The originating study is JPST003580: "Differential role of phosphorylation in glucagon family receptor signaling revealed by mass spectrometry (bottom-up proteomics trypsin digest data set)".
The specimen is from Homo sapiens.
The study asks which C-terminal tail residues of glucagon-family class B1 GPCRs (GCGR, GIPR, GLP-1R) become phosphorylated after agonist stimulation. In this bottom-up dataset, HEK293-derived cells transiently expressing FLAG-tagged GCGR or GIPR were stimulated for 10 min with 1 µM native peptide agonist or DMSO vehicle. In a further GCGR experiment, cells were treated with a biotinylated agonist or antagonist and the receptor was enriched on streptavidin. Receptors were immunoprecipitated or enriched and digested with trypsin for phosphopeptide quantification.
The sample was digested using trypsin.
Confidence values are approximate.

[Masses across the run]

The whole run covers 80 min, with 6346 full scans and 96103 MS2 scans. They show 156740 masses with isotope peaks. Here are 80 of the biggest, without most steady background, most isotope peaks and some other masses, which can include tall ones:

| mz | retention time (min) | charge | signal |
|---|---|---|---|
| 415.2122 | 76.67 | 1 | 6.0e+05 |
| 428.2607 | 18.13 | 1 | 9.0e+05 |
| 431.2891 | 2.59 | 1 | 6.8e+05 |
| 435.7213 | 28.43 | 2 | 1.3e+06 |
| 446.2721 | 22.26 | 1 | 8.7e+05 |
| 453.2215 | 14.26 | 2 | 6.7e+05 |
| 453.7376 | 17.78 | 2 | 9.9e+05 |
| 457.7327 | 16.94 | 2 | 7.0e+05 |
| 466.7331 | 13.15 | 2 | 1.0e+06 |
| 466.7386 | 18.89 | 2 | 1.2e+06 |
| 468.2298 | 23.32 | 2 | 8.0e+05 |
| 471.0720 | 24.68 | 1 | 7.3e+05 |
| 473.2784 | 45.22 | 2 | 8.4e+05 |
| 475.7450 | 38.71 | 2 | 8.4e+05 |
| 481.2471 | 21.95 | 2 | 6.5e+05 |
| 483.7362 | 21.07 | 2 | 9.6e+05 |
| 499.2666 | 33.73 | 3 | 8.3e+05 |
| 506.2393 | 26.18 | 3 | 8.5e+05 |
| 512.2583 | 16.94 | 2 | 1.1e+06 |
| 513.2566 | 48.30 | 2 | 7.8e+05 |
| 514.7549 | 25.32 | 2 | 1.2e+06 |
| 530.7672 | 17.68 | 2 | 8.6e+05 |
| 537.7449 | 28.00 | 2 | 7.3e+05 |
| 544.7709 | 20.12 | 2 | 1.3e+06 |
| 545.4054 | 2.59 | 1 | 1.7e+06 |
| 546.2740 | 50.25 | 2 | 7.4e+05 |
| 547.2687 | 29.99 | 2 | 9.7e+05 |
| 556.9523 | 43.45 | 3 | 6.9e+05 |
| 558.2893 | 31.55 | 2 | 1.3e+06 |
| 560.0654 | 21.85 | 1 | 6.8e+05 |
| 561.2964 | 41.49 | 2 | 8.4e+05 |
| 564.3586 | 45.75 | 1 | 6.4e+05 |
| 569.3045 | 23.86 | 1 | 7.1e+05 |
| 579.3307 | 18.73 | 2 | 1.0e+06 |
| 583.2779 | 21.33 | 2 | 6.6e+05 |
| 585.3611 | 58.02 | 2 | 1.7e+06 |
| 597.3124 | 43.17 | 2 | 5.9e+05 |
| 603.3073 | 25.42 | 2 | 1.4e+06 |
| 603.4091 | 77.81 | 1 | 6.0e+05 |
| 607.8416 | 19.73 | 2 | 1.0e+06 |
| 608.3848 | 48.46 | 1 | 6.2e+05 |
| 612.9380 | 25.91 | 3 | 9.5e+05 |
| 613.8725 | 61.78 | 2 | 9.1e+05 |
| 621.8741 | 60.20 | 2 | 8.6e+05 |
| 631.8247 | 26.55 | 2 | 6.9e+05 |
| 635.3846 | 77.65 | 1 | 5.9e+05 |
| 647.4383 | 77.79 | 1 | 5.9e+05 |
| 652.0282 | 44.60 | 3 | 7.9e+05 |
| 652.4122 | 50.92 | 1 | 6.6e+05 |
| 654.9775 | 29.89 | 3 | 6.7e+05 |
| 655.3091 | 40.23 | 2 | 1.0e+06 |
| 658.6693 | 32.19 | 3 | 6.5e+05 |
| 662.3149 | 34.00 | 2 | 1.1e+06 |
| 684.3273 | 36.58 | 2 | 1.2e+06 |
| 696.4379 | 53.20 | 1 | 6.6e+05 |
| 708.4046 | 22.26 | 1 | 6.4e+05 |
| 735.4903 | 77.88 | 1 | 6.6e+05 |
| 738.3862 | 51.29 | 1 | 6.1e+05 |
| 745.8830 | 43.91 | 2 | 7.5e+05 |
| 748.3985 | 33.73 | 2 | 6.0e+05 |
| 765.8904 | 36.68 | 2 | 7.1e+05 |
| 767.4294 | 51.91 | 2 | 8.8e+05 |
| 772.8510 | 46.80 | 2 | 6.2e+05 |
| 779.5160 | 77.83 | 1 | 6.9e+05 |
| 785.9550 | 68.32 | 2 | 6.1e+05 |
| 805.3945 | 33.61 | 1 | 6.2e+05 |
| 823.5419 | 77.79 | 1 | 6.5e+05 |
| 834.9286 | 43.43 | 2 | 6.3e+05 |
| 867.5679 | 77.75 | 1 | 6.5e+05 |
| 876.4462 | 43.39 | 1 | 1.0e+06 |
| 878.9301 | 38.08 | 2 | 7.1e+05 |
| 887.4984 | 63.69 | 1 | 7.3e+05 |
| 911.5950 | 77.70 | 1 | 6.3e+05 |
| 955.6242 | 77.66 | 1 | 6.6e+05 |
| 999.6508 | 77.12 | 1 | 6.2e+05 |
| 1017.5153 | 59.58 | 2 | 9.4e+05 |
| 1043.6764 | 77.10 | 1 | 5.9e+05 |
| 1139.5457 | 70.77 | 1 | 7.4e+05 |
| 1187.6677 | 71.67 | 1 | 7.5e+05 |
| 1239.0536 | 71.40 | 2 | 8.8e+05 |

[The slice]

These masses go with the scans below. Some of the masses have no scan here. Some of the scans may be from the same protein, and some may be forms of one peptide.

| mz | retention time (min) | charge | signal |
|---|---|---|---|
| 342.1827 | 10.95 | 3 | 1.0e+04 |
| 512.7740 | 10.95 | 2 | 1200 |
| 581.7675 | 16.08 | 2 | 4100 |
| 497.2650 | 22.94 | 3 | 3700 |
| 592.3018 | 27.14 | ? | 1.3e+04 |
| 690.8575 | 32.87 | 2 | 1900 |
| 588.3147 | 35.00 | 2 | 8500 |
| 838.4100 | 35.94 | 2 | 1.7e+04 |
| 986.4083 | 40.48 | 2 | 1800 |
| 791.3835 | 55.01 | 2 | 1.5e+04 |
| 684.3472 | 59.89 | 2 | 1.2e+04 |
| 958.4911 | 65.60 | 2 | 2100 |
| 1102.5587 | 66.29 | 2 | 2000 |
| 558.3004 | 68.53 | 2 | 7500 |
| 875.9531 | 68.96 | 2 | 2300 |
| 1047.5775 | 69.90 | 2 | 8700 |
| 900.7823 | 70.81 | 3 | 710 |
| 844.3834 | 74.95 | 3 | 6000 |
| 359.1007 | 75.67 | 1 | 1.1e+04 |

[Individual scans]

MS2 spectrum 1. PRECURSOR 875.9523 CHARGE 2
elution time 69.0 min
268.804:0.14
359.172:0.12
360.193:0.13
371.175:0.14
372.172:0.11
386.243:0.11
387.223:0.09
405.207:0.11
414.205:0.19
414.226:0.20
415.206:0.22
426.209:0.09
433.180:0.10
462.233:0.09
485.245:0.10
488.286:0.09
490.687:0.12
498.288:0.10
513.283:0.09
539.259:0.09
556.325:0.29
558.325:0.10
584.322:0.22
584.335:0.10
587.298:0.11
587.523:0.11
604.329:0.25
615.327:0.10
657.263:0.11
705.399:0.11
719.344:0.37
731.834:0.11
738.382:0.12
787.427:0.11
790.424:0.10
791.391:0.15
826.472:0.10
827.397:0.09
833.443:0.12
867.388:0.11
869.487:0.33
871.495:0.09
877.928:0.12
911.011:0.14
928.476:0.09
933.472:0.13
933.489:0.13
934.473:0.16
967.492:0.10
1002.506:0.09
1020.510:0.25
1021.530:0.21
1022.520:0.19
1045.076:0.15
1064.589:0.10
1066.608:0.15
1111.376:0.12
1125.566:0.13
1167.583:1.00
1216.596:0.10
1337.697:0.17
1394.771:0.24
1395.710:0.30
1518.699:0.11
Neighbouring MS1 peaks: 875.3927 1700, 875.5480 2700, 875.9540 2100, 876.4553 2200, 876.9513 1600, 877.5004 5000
Explained peaks: 556.325 (a6); 584.322 (b6); 587.298 (y5-NH3); 604.329 (y5); 719.344 (y6); 933.489 (y8); 1002.506 (y9-H2O); 1020.510 (y9); 1167.583 (y10); 1337.697 (y12)
Candidate peptides: {"AVWGGLFSTIDC[Carbamidomethyl]GLVR": 0.90}
Source protein: Mitochondrial import inner membrane translocase subunit Tim17-B (TIMM17B, O60830)

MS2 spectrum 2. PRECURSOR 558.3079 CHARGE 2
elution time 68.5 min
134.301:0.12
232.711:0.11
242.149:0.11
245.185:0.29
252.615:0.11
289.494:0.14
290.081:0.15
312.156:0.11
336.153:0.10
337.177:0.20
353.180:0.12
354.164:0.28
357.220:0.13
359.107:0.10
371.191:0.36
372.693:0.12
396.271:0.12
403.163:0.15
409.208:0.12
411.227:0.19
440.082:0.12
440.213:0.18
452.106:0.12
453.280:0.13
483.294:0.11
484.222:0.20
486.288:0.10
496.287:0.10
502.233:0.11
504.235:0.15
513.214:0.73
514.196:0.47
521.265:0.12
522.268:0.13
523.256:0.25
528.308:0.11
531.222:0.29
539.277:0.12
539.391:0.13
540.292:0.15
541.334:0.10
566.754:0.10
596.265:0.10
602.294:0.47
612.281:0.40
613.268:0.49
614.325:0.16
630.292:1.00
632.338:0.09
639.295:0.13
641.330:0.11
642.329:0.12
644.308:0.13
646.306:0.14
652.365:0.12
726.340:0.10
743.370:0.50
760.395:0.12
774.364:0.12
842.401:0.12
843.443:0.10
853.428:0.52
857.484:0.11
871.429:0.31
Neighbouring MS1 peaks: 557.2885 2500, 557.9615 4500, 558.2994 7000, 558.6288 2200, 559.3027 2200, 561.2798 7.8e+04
Explained peaks: 242.149 (b2); 245.185 (y2); 290.081 (int EC[Carbamidomethyl]); 353.180 (b3-H2O); 354.164 (b3-NH3); 371.191 (b3); 403.163 (int LEC[Carbamidomethyl]); 502.233 (int LEC[Carbamidomethyl]V); 513.214 (b4-H2O); 514.196 (b4-NH3); 531.222 (b4); 602.294 (a5); 612.281 (b5-H2O); 613.268 (b5-NH3); 630.292 (b5); 726.340 (b6-NH3); 743.370 (b6); 853.428 (b7-H2O); 871.429 (b7)
Candidate peptides: {"QLEC[Carbamidomethyl]VLQIL": 0.99}
Source protein: Protein MON2 homolog (MON2, Q7Z3U7)

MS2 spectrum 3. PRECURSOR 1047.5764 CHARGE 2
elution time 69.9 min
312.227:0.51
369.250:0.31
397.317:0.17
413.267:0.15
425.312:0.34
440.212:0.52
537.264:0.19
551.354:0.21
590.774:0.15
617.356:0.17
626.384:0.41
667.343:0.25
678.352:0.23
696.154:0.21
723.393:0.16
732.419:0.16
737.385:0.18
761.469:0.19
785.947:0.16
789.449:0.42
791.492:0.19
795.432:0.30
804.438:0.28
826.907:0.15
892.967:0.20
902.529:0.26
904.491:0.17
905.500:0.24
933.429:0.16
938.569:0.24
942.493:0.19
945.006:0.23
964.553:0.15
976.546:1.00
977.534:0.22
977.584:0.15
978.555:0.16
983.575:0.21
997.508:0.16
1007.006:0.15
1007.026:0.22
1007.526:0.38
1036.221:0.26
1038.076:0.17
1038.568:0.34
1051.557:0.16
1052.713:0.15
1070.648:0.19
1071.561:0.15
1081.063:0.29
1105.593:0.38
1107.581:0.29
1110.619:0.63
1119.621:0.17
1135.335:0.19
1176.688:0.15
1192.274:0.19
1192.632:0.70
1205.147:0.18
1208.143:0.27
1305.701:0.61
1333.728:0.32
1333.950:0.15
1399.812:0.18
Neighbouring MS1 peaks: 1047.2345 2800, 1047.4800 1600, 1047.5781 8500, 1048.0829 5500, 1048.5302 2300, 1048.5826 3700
Explained peaks: 312.227 (b3); 397.317 (a4); 425.312 (b4); 551.354 (b6-H2O); 626.384 (b7); 667.343 (y5); 789.449 (b8); 826.907 (y15-NH3(2+)); 902.529 (b9); 976.546 (y8); 1038.568 (precursor-H2O(2+)); 1105.593 (y9); 1192.632 (y10); 1305.701 (y11)
Candidate peptides: {"VLVLGSGYISEPVLEYLSR": 0.90}
Source protein: Alpha-aminoadipic semialdehyde synthase, mitochondrial (AASS, Q9UDR5)

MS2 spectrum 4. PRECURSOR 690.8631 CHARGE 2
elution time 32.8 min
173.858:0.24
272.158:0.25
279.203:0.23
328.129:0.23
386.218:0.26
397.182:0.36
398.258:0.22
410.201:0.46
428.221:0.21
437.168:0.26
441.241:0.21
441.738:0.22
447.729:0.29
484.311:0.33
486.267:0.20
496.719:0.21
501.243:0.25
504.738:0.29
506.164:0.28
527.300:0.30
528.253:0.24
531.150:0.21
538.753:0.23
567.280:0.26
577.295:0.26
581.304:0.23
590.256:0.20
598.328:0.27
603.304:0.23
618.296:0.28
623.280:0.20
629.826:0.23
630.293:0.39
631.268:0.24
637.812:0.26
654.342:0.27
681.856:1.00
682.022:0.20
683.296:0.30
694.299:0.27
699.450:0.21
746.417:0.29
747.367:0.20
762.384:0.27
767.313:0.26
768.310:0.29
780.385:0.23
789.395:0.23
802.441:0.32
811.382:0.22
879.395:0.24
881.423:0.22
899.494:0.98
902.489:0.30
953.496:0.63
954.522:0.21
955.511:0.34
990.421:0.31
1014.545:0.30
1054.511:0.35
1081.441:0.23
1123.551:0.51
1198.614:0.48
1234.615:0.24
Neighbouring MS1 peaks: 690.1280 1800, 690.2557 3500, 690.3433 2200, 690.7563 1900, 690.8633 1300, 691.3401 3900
Explained peaks: nothing assigned
Candidate peptides: unidentified

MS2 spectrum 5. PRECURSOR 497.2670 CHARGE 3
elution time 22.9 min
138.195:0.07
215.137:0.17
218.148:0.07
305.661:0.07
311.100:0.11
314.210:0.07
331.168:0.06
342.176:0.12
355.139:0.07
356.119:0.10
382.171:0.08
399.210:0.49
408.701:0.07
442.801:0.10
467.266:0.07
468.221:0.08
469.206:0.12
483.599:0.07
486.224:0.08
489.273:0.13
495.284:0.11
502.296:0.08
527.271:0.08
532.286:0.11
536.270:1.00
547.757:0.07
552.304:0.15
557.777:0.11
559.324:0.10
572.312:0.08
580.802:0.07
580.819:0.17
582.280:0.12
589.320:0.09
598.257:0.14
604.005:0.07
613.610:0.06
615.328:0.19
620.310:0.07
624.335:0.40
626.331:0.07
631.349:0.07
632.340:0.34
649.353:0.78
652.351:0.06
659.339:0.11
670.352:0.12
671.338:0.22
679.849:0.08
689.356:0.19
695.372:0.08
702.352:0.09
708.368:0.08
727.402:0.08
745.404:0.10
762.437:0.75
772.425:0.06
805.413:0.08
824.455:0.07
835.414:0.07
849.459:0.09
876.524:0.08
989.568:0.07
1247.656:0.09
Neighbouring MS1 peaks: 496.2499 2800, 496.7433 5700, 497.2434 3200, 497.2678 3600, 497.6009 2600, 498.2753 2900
Explained peaks: 215.137 (a2); 342.176 (int GGNI); 399.210 (y3); 495.284 (y8(2+)); 536.270 (y4); 552.304 (y10(2+)); 572.312 (y11-NH3(2+)); 580.819 (y11(2+)); 615.328 (y12-H2O(2+)); 624.335 (y12(2+)); 631.349 (y5-H2O); 649.353 (y5); 679.849 (y13-H2O(2+)); 745.404 (y6-NH3); 762.437 (y6); 989.568 (y8); 1247.656 (y12)
Candidate peptides: {"IESGGGNILIHHSR": 0.99}
Source protein: Protein MON2 homolog (MON2, Q7Z3U7)

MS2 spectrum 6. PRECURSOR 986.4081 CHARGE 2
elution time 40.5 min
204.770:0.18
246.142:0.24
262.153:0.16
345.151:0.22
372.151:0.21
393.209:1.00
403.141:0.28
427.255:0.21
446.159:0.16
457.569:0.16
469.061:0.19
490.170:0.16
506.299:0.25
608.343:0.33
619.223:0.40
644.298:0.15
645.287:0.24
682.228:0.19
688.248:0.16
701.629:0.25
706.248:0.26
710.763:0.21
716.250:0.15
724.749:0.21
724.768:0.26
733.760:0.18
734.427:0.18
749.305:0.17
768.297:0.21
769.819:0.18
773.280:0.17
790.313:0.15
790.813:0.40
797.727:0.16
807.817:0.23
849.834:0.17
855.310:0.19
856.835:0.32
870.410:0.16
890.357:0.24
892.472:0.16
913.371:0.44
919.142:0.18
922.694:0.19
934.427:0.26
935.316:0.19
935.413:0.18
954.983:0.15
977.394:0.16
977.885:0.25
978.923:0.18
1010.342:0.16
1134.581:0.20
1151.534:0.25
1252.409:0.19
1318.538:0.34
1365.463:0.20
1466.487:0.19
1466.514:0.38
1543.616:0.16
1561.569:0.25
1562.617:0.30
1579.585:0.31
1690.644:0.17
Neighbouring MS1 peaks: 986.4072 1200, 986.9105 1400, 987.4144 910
Explained peaks: 246.142 (y2); 393.209 (y3); 403.141 (b4); 490.170 (b5); 506.299 (y4); 619.223 (b6); 688.248 (b7-H2O); 706.248 (b7); 935.316 (b9); 977.394 (precursor-H2O(2+)); 977.885 (precursor-NH3(2+)); 1151.534 (y10); 1365.463 (b13); 1466.514 (b14); 1561.569 (b15-H2O); 1579.585 (b15)
Candidate peptides: {"TDADSESDNSDNNTIFVQ": 0.99}
Source protein: TATA-binding protein-associated factor 2N (TAF15, Q92804)

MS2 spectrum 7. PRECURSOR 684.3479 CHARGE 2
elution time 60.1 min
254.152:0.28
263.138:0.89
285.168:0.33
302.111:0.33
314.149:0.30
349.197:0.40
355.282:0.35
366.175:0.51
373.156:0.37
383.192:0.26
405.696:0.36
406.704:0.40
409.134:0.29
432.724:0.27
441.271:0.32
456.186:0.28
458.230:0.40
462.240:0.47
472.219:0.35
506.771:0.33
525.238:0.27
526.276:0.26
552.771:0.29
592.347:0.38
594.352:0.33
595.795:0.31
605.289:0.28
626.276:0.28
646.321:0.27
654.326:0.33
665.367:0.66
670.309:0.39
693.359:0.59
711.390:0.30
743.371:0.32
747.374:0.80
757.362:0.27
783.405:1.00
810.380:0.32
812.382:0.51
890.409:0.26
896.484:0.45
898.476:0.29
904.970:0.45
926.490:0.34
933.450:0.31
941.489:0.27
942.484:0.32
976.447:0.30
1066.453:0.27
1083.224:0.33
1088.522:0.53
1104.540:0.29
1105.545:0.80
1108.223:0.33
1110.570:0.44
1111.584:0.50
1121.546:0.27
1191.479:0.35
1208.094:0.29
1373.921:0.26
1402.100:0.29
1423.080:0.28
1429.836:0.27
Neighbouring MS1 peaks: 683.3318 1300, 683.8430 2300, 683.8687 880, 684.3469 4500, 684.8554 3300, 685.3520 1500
Explained peaks: 373.156 (b3); 383.192 (y7-H2O(2+)); 472.219 (b4); 670.309 (y6); 783.405 (y7); 896.484 (y8); 1110.570 (y10)
Candidate peptides: {"AWDVLLDHIQSA": 0.80, "other": 0.20}
Source protein: Protein MON2 homolog (MON2, Q7Z3U7), if the peptide is right

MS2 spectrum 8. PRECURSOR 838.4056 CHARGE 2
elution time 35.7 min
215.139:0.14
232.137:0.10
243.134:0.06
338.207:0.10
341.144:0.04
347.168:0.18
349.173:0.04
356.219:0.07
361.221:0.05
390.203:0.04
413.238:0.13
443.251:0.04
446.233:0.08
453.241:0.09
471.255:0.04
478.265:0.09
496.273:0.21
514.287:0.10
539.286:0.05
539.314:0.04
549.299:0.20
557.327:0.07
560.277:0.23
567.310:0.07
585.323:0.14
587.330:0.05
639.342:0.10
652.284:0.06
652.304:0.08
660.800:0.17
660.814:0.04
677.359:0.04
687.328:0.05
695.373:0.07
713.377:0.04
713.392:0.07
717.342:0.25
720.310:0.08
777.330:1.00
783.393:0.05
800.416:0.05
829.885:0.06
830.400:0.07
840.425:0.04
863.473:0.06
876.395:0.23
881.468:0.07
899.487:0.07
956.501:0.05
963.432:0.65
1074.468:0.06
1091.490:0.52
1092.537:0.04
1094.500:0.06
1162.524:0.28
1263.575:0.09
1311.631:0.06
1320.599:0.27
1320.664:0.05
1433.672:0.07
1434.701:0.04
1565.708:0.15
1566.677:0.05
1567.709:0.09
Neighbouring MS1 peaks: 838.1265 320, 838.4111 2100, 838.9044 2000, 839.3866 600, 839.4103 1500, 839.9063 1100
Explained peaks: 215.139 (a2); 232.137 (y2); 243.134 (b2); 338.207 (b3-H2O); 347.168 (y3); 356.219 (b3); 413.238 (b4); 446.233 (y4); 496.273 (b5-H2O); 514.287 (b5); 557.327 (a6); 560.277 (y5); 567.310 (b6-H2O); 585.323 (b6); 652.284 (y13-NH3(2+)); 660.800 (y13(2+)); 695.373 (b7-H2O); 713.377 (b7); 717.342 (y14(2+)); 720.310 (y6); 777.330 (y7); 783.393 (b8-NH3); 800.416 (b8); 829.885 (precursor-NH3(2+)); 876.395 (y8); 881.468 (b9-H2O); 899.487 (b9); 956.501 (b10); 963.432 (y9); 1074.468 (y10-NH3); 1091.490 (y10); 1162.524 (y11); 1263.575 (y12); 1311.631 (b13-H2O); 1320.599 (y13); 1433.672 (y14)
Candidate peptides: {"EILGTAQSVGC[Carbamidomethyl]NVDGR": 0.99}
Source protein: Large ribosomal subunit protein uL11 (RPL12, P30050)

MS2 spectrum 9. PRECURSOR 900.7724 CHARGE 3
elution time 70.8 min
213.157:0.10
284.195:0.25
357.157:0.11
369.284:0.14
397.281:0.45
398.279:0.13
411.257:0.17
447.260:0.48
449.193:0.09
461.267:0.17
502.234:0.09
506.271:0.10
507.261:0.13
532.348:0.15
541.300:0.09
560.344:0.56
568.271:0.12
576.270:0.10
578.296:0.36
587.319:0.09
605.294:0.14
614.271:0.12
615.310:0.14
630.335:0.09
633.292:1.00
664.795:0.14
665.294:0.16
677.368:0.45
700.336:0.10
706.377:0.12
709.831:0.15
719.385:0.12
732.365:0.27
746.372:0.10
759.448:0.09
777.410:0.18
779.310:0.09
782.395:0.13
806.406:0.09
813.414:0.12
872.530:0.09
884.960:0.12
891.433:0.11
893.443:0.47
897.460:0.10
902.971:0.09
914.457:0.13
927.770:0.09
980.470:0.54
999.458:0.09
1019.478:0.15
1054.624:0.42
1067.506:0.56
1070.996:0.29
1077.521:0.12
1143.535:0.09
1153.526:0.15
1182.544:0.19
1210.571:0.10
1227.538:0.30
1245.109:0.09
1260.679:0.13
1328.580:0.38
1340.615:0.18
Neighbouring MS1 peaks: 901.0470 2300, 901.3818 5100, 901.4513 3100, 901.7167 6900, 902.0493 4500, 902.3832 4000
Explained peaks: 213.157 (b2); 284.195 (b3); 369.284 (a4); 397.281 (b4); 411.257 (int PTLV); 502.234 (int LVEC[Carbamidomethyl]); 532.348 (a5); 560.344 (b5); 578.296 (y5); 614.271 (y11(2+)); 664.795 (y12(2+)); 665.294 (y12(2+) 13C); 677.368 (y6); 700.336 (int PTLVEC[Carbamidomethyl]); 806.406 (y7); 893.443 (y8); 980.470 (y9); 1067.506 (y10); 1070.996 (y19(2+)); 1143.535 (y20-H2O(2+)); 1227.538 (y11); 1328.580 (y12)
Candidate peptides: {"VIALYPTLVEC[Carbamidomethyl]ITC[Carbamidomethyl]SSSEVC[Carbamidomethyl]SALK": 0.90}
Source protein: Protein MON2 homolog (MON2, Q7Z3U7)

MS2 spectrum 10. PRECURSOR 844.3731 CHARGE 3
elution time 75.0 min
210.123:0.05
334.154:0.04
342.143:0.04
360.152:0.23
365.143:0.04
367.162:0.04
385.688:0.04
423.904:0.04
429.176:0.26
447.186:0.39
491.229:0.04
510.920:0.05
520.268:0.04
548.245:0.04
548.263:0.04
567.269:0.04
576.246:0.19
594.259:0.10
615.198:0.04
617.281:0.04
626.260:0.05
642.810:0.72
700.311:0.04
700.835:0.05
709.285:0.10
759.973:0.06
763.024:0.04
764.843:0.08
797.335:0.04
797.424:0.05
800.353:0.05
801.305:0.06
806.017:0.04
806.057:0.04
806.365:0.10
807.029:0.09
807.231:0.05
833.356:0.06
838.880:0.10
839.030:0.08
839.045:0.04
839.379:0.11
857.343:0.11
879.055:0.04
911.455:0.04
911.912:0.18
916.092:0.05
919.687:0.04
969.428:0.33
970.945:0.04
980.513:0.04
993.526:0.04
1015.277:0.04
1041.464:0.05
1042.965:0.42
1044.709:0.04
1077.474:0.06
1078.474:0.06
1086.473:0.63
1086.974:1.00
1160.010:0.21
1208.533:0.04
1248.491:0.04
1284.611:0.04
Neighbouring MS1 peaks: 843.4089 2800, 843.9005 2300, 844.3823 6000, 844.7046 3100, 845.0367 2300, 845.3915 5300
Explained peaks: 342.143 (b3-H2O); 360.152 (b3); 429.176 (b4-H2O); 447.186 (b4); 576.246 (b5-H2O); 594.259 (b5); 642.810 (y10(2+)); 700.311 (y11(2+)); 709.285 (b6); 764.843 (y12(2+)); 911.455 (y7); 911.912 (y14(2+)); 969.428 (y15(2+)); 1042.965 (y16(2+)); 1077.474 (y17-H2O(2+)); 1086.473 (y17(2+)); 1086.974 (y17(2+) 13C); 1160.010 (y18(2+)); 1208.533 (y19(2+)); 1284.611 (y10)
Candidate peptides: {"DPFSFDFFEDPFEDFFGNRR": 0.99}
Source protein: DnaJ homolog subfamily B member 6 (DNAJB6, O75190)

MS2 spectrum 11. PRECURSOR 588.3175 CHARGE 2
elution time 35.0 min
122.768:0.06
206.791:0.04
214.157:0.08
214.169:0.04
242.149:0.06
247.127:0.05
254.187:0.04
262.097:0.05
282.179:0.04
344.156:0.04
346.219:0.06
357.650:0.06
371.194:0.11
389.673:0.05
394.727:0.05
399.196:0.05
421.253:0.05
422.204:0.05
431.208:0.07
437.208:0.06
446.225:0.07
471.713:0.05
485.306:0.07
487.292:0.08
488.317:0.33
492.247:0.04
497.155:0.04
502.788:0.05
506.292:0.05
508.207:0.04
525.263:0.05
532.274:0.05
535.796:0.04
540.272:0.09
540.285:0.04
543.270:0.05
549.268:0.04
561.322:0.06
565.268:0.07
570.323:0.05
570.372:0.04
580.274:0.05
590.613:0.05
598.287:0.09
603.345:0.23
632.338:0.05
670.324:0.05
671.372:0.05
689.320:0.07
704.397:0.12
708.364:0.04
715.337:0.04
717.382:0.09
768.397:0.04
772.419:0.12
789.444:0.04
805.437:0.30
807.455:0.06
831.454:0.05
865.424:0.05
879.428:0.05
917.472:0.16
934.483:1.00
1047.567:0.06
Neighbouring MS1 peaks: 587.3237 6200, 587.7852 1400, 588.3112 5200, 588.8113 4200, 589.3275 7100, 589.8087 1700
Explained peaks: 214.157 (a2); 242.149 (b2); 371.194 (b3); 488.317 (y4); 603.345 (y5); 704.397 (y6); 805.437 (y7); 917.472 (y8-NH3); 934.483 (y8); 1047.567 (y9)
Candidate peptides: {"[Carbamidomethyl]-AIETTDIISR": 0.85, "other": 0.15}
Source protein: Serine/threonine-protein phosphatase PGAM5, mitochondrial (PGAM5, Q96HS1)

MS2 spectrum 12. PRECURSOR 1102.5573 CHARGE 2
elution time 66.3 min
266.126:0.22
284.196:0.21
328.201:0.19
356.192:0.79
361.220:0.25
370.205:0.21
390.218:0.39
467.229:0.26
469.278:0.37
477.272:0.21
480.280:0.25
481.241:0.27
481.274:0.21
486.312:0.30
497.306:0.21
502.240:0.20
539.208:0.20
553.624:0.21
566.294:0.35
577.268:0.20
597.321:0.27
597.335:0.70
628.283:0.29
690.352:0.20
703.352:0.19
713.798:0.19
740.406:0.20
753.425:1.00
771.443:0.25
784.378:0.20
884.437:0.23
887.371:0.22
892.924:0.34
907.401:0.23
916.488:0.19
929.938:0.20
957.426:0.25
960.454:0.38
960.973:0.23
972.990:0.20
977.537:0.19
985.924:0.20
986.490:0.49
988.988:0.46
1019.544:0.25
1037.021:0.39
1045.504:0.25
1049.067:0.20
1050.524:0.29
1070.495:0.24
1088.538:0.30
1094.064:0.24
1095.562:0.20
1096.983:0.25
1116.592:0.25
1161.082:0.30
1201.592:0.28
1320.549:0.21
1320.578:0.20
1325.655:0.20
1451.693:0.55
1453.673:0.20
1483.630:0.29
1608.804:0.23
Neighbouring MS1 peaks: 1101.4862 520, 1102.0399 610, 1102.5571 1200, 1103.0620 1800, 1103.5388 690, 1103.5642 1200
Explained peaks: 266.126 (int QH); 328.201 (a3); 356.192 (b3); 370.205 (int QQL); 469.278 (b4); 566.294 (y4); 597.335 (b5); 703.352 (y5); 753.425 (b7); 884.437 (b15-H2O(2+)); 916.488 (b8); 960.454 (y7); 986.490 (b16(2+)); 988.988 (y16(2+)); 1037.021 (b17(2+)); 1070.495 (y8-H2O); 1094.064 (precursor-NH3(2+)); 1116.592 (b10); 1201.592 (y9); 1451.693 (y11)
Candidate peptides: {"VQQLQGVYSLQEQHFWTL": 0.99}
Source protein: Zinc transporter 7 (SLC30A7, Q8NEW0)

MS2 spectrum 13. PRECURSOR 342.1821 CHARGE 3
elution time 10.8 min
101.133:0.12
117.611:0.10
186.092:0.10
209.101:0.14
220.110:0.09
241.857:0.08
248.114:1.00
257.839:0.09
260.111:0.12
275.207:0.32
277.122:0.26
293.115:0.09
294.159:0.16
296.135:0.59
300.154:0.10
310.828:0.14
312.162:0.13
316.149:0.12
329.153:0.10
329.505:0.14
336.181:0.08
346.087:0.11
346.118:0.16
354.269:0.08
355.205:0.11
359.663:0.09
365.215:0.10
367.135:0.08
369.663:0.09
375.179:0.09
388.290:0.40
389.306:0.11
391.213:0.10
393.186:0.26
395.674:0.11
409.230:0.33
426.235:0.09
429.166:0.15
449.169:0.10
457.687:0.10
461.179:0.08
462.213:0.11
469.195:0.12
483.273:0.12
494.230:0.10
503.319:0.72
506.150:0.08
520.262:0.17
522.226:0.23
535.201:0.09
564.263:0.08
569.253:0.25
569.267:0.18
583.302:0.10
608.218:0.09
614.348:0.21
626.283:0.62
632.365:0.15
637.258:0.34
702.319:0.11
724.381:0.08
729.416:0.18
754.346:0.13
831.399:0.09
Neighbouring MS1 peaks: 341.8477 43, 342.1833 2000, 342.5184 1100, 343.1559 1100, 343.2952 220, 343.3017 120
Explained peaks: 209.101 (b2); 275.207 (y2); 296.135 (b3); 336.181 (precursor-H2O(3+)); 365.215 (y6(2+)); 375.179 (b4-H2O); 388.290 (y3); 393.186 (b4); 503.319 (y4); 522.226 (b5); 614.348 (y5-H2O); 632.365 (y5); 637.258 (b6); 729.416 (y6)
Candidate peptides: {"HASPEDIKK": 0.90}
Source protein: DnaJ homolog subfamily B member 6 (DNAJB6, O75190)

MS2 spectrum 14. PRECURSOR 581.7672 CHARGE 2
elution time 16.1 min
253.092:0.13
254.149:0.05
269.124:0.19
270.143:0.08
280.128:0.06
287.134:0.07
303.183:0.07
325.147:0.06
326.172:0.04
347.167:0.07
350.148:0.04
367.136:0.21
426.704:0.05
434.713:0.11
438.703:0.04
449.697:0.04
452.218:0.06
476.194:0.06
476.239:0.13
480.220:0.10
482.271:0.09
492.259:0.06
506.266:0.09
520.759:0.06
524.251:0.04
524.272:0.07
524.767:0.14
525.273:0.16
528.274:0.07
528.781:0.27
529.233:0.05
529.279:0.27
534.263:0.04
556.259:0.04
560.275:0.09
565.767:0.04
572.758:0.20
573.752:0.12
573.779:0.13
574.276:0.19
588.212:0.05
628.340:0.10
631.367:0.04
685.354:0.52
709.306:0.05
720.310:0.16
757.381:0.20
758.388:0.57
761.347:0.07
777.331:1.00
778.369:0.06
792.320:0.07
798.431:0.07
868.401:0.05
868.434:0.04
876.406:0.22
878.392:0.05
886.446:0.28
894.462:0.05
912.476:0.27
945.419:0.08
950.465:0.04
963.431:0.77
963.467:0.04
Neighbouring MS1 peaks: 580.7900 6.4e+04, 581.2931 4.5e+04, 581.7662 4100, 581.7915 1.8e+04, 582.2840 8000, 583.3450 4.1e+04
Compared with scan 8, this peptide measures about 513.28 Da lighter. Recurring here: scan 8's y3, y5, y6, y7, y8 and y9. Moved by the same mass: that scan's b8 to 287.134 (b3 here).
Explained peaks: 269.124 (b3-H2O); 287.134 (b3); 347.167 (y3); 438.703 (y8(2+)); 560.275 (y5); 572.758 (precursor-H2O(2+)); 720.310 (y6); 777.331 (y7); 876.406 (y8); 945.419 (y9-H2O); 963.431 (y9)
Candidate peptides: {"AQSVGC[Carbamidomethyl]NVDGR": 0.99}
Source protein: Large ribosomal subunit protein uL11 (RPL12, P30050)

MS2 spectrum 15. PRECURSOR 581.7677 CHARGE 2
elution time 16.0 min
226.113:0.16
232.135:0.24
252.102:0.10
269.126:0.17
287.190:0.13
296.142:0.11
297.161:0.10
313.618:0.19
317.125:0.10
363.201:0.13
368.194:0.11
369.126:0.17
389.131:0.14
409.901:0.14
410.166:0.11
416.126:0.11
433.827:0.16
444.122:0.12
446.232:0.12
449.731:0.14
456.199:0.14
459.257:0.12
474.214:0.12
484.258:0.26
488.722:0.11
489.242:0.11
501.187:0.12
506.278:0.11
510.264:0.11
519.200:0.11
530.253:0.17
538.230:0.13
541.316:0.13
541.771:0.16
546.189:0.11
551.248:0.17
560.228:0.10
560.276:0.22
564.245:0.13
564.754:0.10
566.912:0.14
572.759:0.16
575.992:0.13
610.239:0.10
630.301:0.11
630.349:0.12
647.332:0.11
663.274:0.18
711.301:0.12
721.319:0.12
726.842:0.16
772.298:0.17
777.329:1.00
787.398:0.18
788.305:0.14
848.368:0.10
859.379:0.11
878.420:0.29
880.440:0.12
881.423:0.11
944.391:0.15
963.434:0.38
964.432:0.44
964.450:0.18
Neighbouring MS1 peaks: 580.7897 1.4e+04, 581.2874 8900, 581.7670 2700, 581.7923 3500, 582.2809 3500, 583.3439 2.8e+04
Same precursor as scan 14 and at about the same time. The peaks in common include scan 14's y5, y7 and y9.
Explained peaks: 269.126 (b3-H2O); 317.125 (int VGC[Carbamidomethyl]); 368.194 (b4-H2O); 446.232 (y4); 560.276 (y5); 572.759 (precursor-H2O(2+)); 777.329 (y7); 859.379 (y8-NH3); 963.434 (y9); 964.432 (y9 13C)
Candidate peptides: {"AQSVGC[Carbamidomethyl]NVDGR": 0.85, "other": 0.15}
Source protein: Large ribosomal subunit protein uL11 (RPL12, P30050)

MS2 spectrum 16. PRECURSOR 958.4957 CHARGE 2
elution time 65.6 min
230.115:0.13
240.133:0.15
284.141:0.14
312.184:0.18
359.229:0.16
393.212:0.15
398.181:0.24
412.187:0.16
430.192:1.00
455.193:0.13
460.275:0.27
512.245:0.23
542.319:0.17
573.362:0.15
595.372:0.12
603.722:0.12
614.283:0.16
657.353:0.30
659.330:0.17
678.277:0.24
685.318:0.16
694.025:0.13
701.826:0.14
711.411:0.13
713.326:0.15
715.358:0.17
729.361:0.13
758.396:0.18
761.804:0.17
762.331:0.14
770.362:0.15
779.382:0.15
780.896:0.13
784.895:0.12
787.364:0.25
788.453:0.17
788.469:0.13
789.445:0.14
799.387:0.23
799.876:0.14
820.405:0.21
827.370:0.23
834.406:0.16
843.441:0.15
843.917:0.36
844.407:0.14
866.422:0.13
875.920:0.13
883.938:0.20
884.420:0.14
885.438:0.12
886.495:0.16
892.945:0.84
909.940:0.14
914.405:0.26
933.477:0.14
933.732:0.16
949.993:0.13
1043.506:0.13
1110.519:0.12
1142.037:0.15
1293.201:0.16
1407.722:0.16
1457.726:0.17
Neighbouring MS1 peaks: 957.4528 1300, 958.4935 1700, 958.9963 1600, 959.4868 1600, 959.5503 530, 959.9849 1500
Explained peaks: 230.115 (int TGA); 359.229 (y4); 398.181 (int PWN); 412.187 (b4-H2O); 430.192 (b4); 460.275 (y5); 573.362 (y6); 713.326 (b6); 779.382 (b15(2+)); 788.453 (y9); 827.370 (b7); 834.406 (b17-H2O(2+)); 883.938 (b18-H2O(2+)); 892.945 (b18(2+)); 914.405 (b8); 1110.519 (b10-H2O)
Candidate peptides: {"GKEDPWNSITSGALTGAVL": 0.99}
Source protein: Mitochondrial import inner membrane translocase subunit Tim17-B (TIMM17B, O60830)

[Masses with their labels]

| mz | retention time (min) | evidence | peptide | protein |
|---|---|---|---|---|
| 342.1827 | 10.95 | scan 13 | HASPEDIKK | DNAJB6 |
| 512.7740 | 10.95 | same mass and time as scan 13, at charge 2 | HASPEDIKK | DNAJB6 |
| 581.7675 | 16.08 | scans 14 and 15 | AQSVGC[Carbamidomethyl]NVDGR | RPL12 |
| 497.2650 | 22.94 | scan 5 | IESGGGNILIHHSR | MON2 |
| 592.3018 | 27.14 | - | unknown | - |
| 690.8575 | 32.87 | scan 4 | unknown | - |
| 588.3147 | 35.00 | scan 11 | [Carbamidomethyl]-AIETTDIISR | PGAM5 |
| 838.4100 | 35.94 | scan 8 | EILGTAQSVGC[Carbamidomethyl]NVDGR | RPL12 |
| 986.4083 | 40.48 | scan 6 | TDADSESDNSDNNTIFVQ | TAF15 |
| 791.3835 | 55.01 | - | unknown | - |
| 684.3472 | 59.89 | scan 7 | AWDVLLDHIQSA (uncertain) | MON2, if the peptide is right |
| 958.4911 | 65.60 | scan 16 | GKEDPWNSITSGALTGAVL | TIMM17B |
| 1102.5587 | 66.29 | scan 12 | VQQLQGVYSLQEQHFWTL | SLC30A7 |
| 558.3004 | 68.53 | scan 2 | QLEC[Carbamidomethyl]VLQIL | MON2 |
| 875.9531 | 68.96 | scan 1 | AVWGGLFSTIDC[Carbamidomethyl]GLVR | TIMM17B |
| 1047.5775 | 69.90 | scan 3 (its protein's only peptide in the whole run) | VLVLGSGYISEPVLEYLSR | AASS (rests on one peptide) |
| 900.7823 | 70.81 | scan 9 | VIALYPTLVEC[Carbamidomethyl]ITC[Carbamidomethyl]SSSEVC[Carbamidomethyl]SALK | MON2 |
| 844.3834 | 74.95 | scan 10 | DPFSFDFFEDPFEDFFGNRR | DNAJB6 |
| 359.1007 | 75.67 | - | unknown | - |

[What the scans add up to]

- Scans 1 and 16: 2 peptides of Mitochondrial import inner membrane translocase subunit Tim17-B (TIMM17B, O60830). These scans cover residues 67-82 and 85-103 of its 172 residues.
- Scans 2, 5 and 9: 3 peptides of Protein MON2 homolog (MON2, Q7Z3U7). These scans cover residues 884-892, 1091-1104 and 1672-1695 of its 1717 residues. Scan 7 may belong here too.
- Scans 8, 14 and 15: 2 peptides of Large ribosomal subunit protein uL11 (RPL12, P30050). These scans cover residues 131-146 of its 165 residues.
- Scans 10 and 13: 2 peptides of DnaJ homolog subfamily B member 6 (DNAJB6, O75190). These scans cover residues 13-21 and 108-127 of its 326 residues.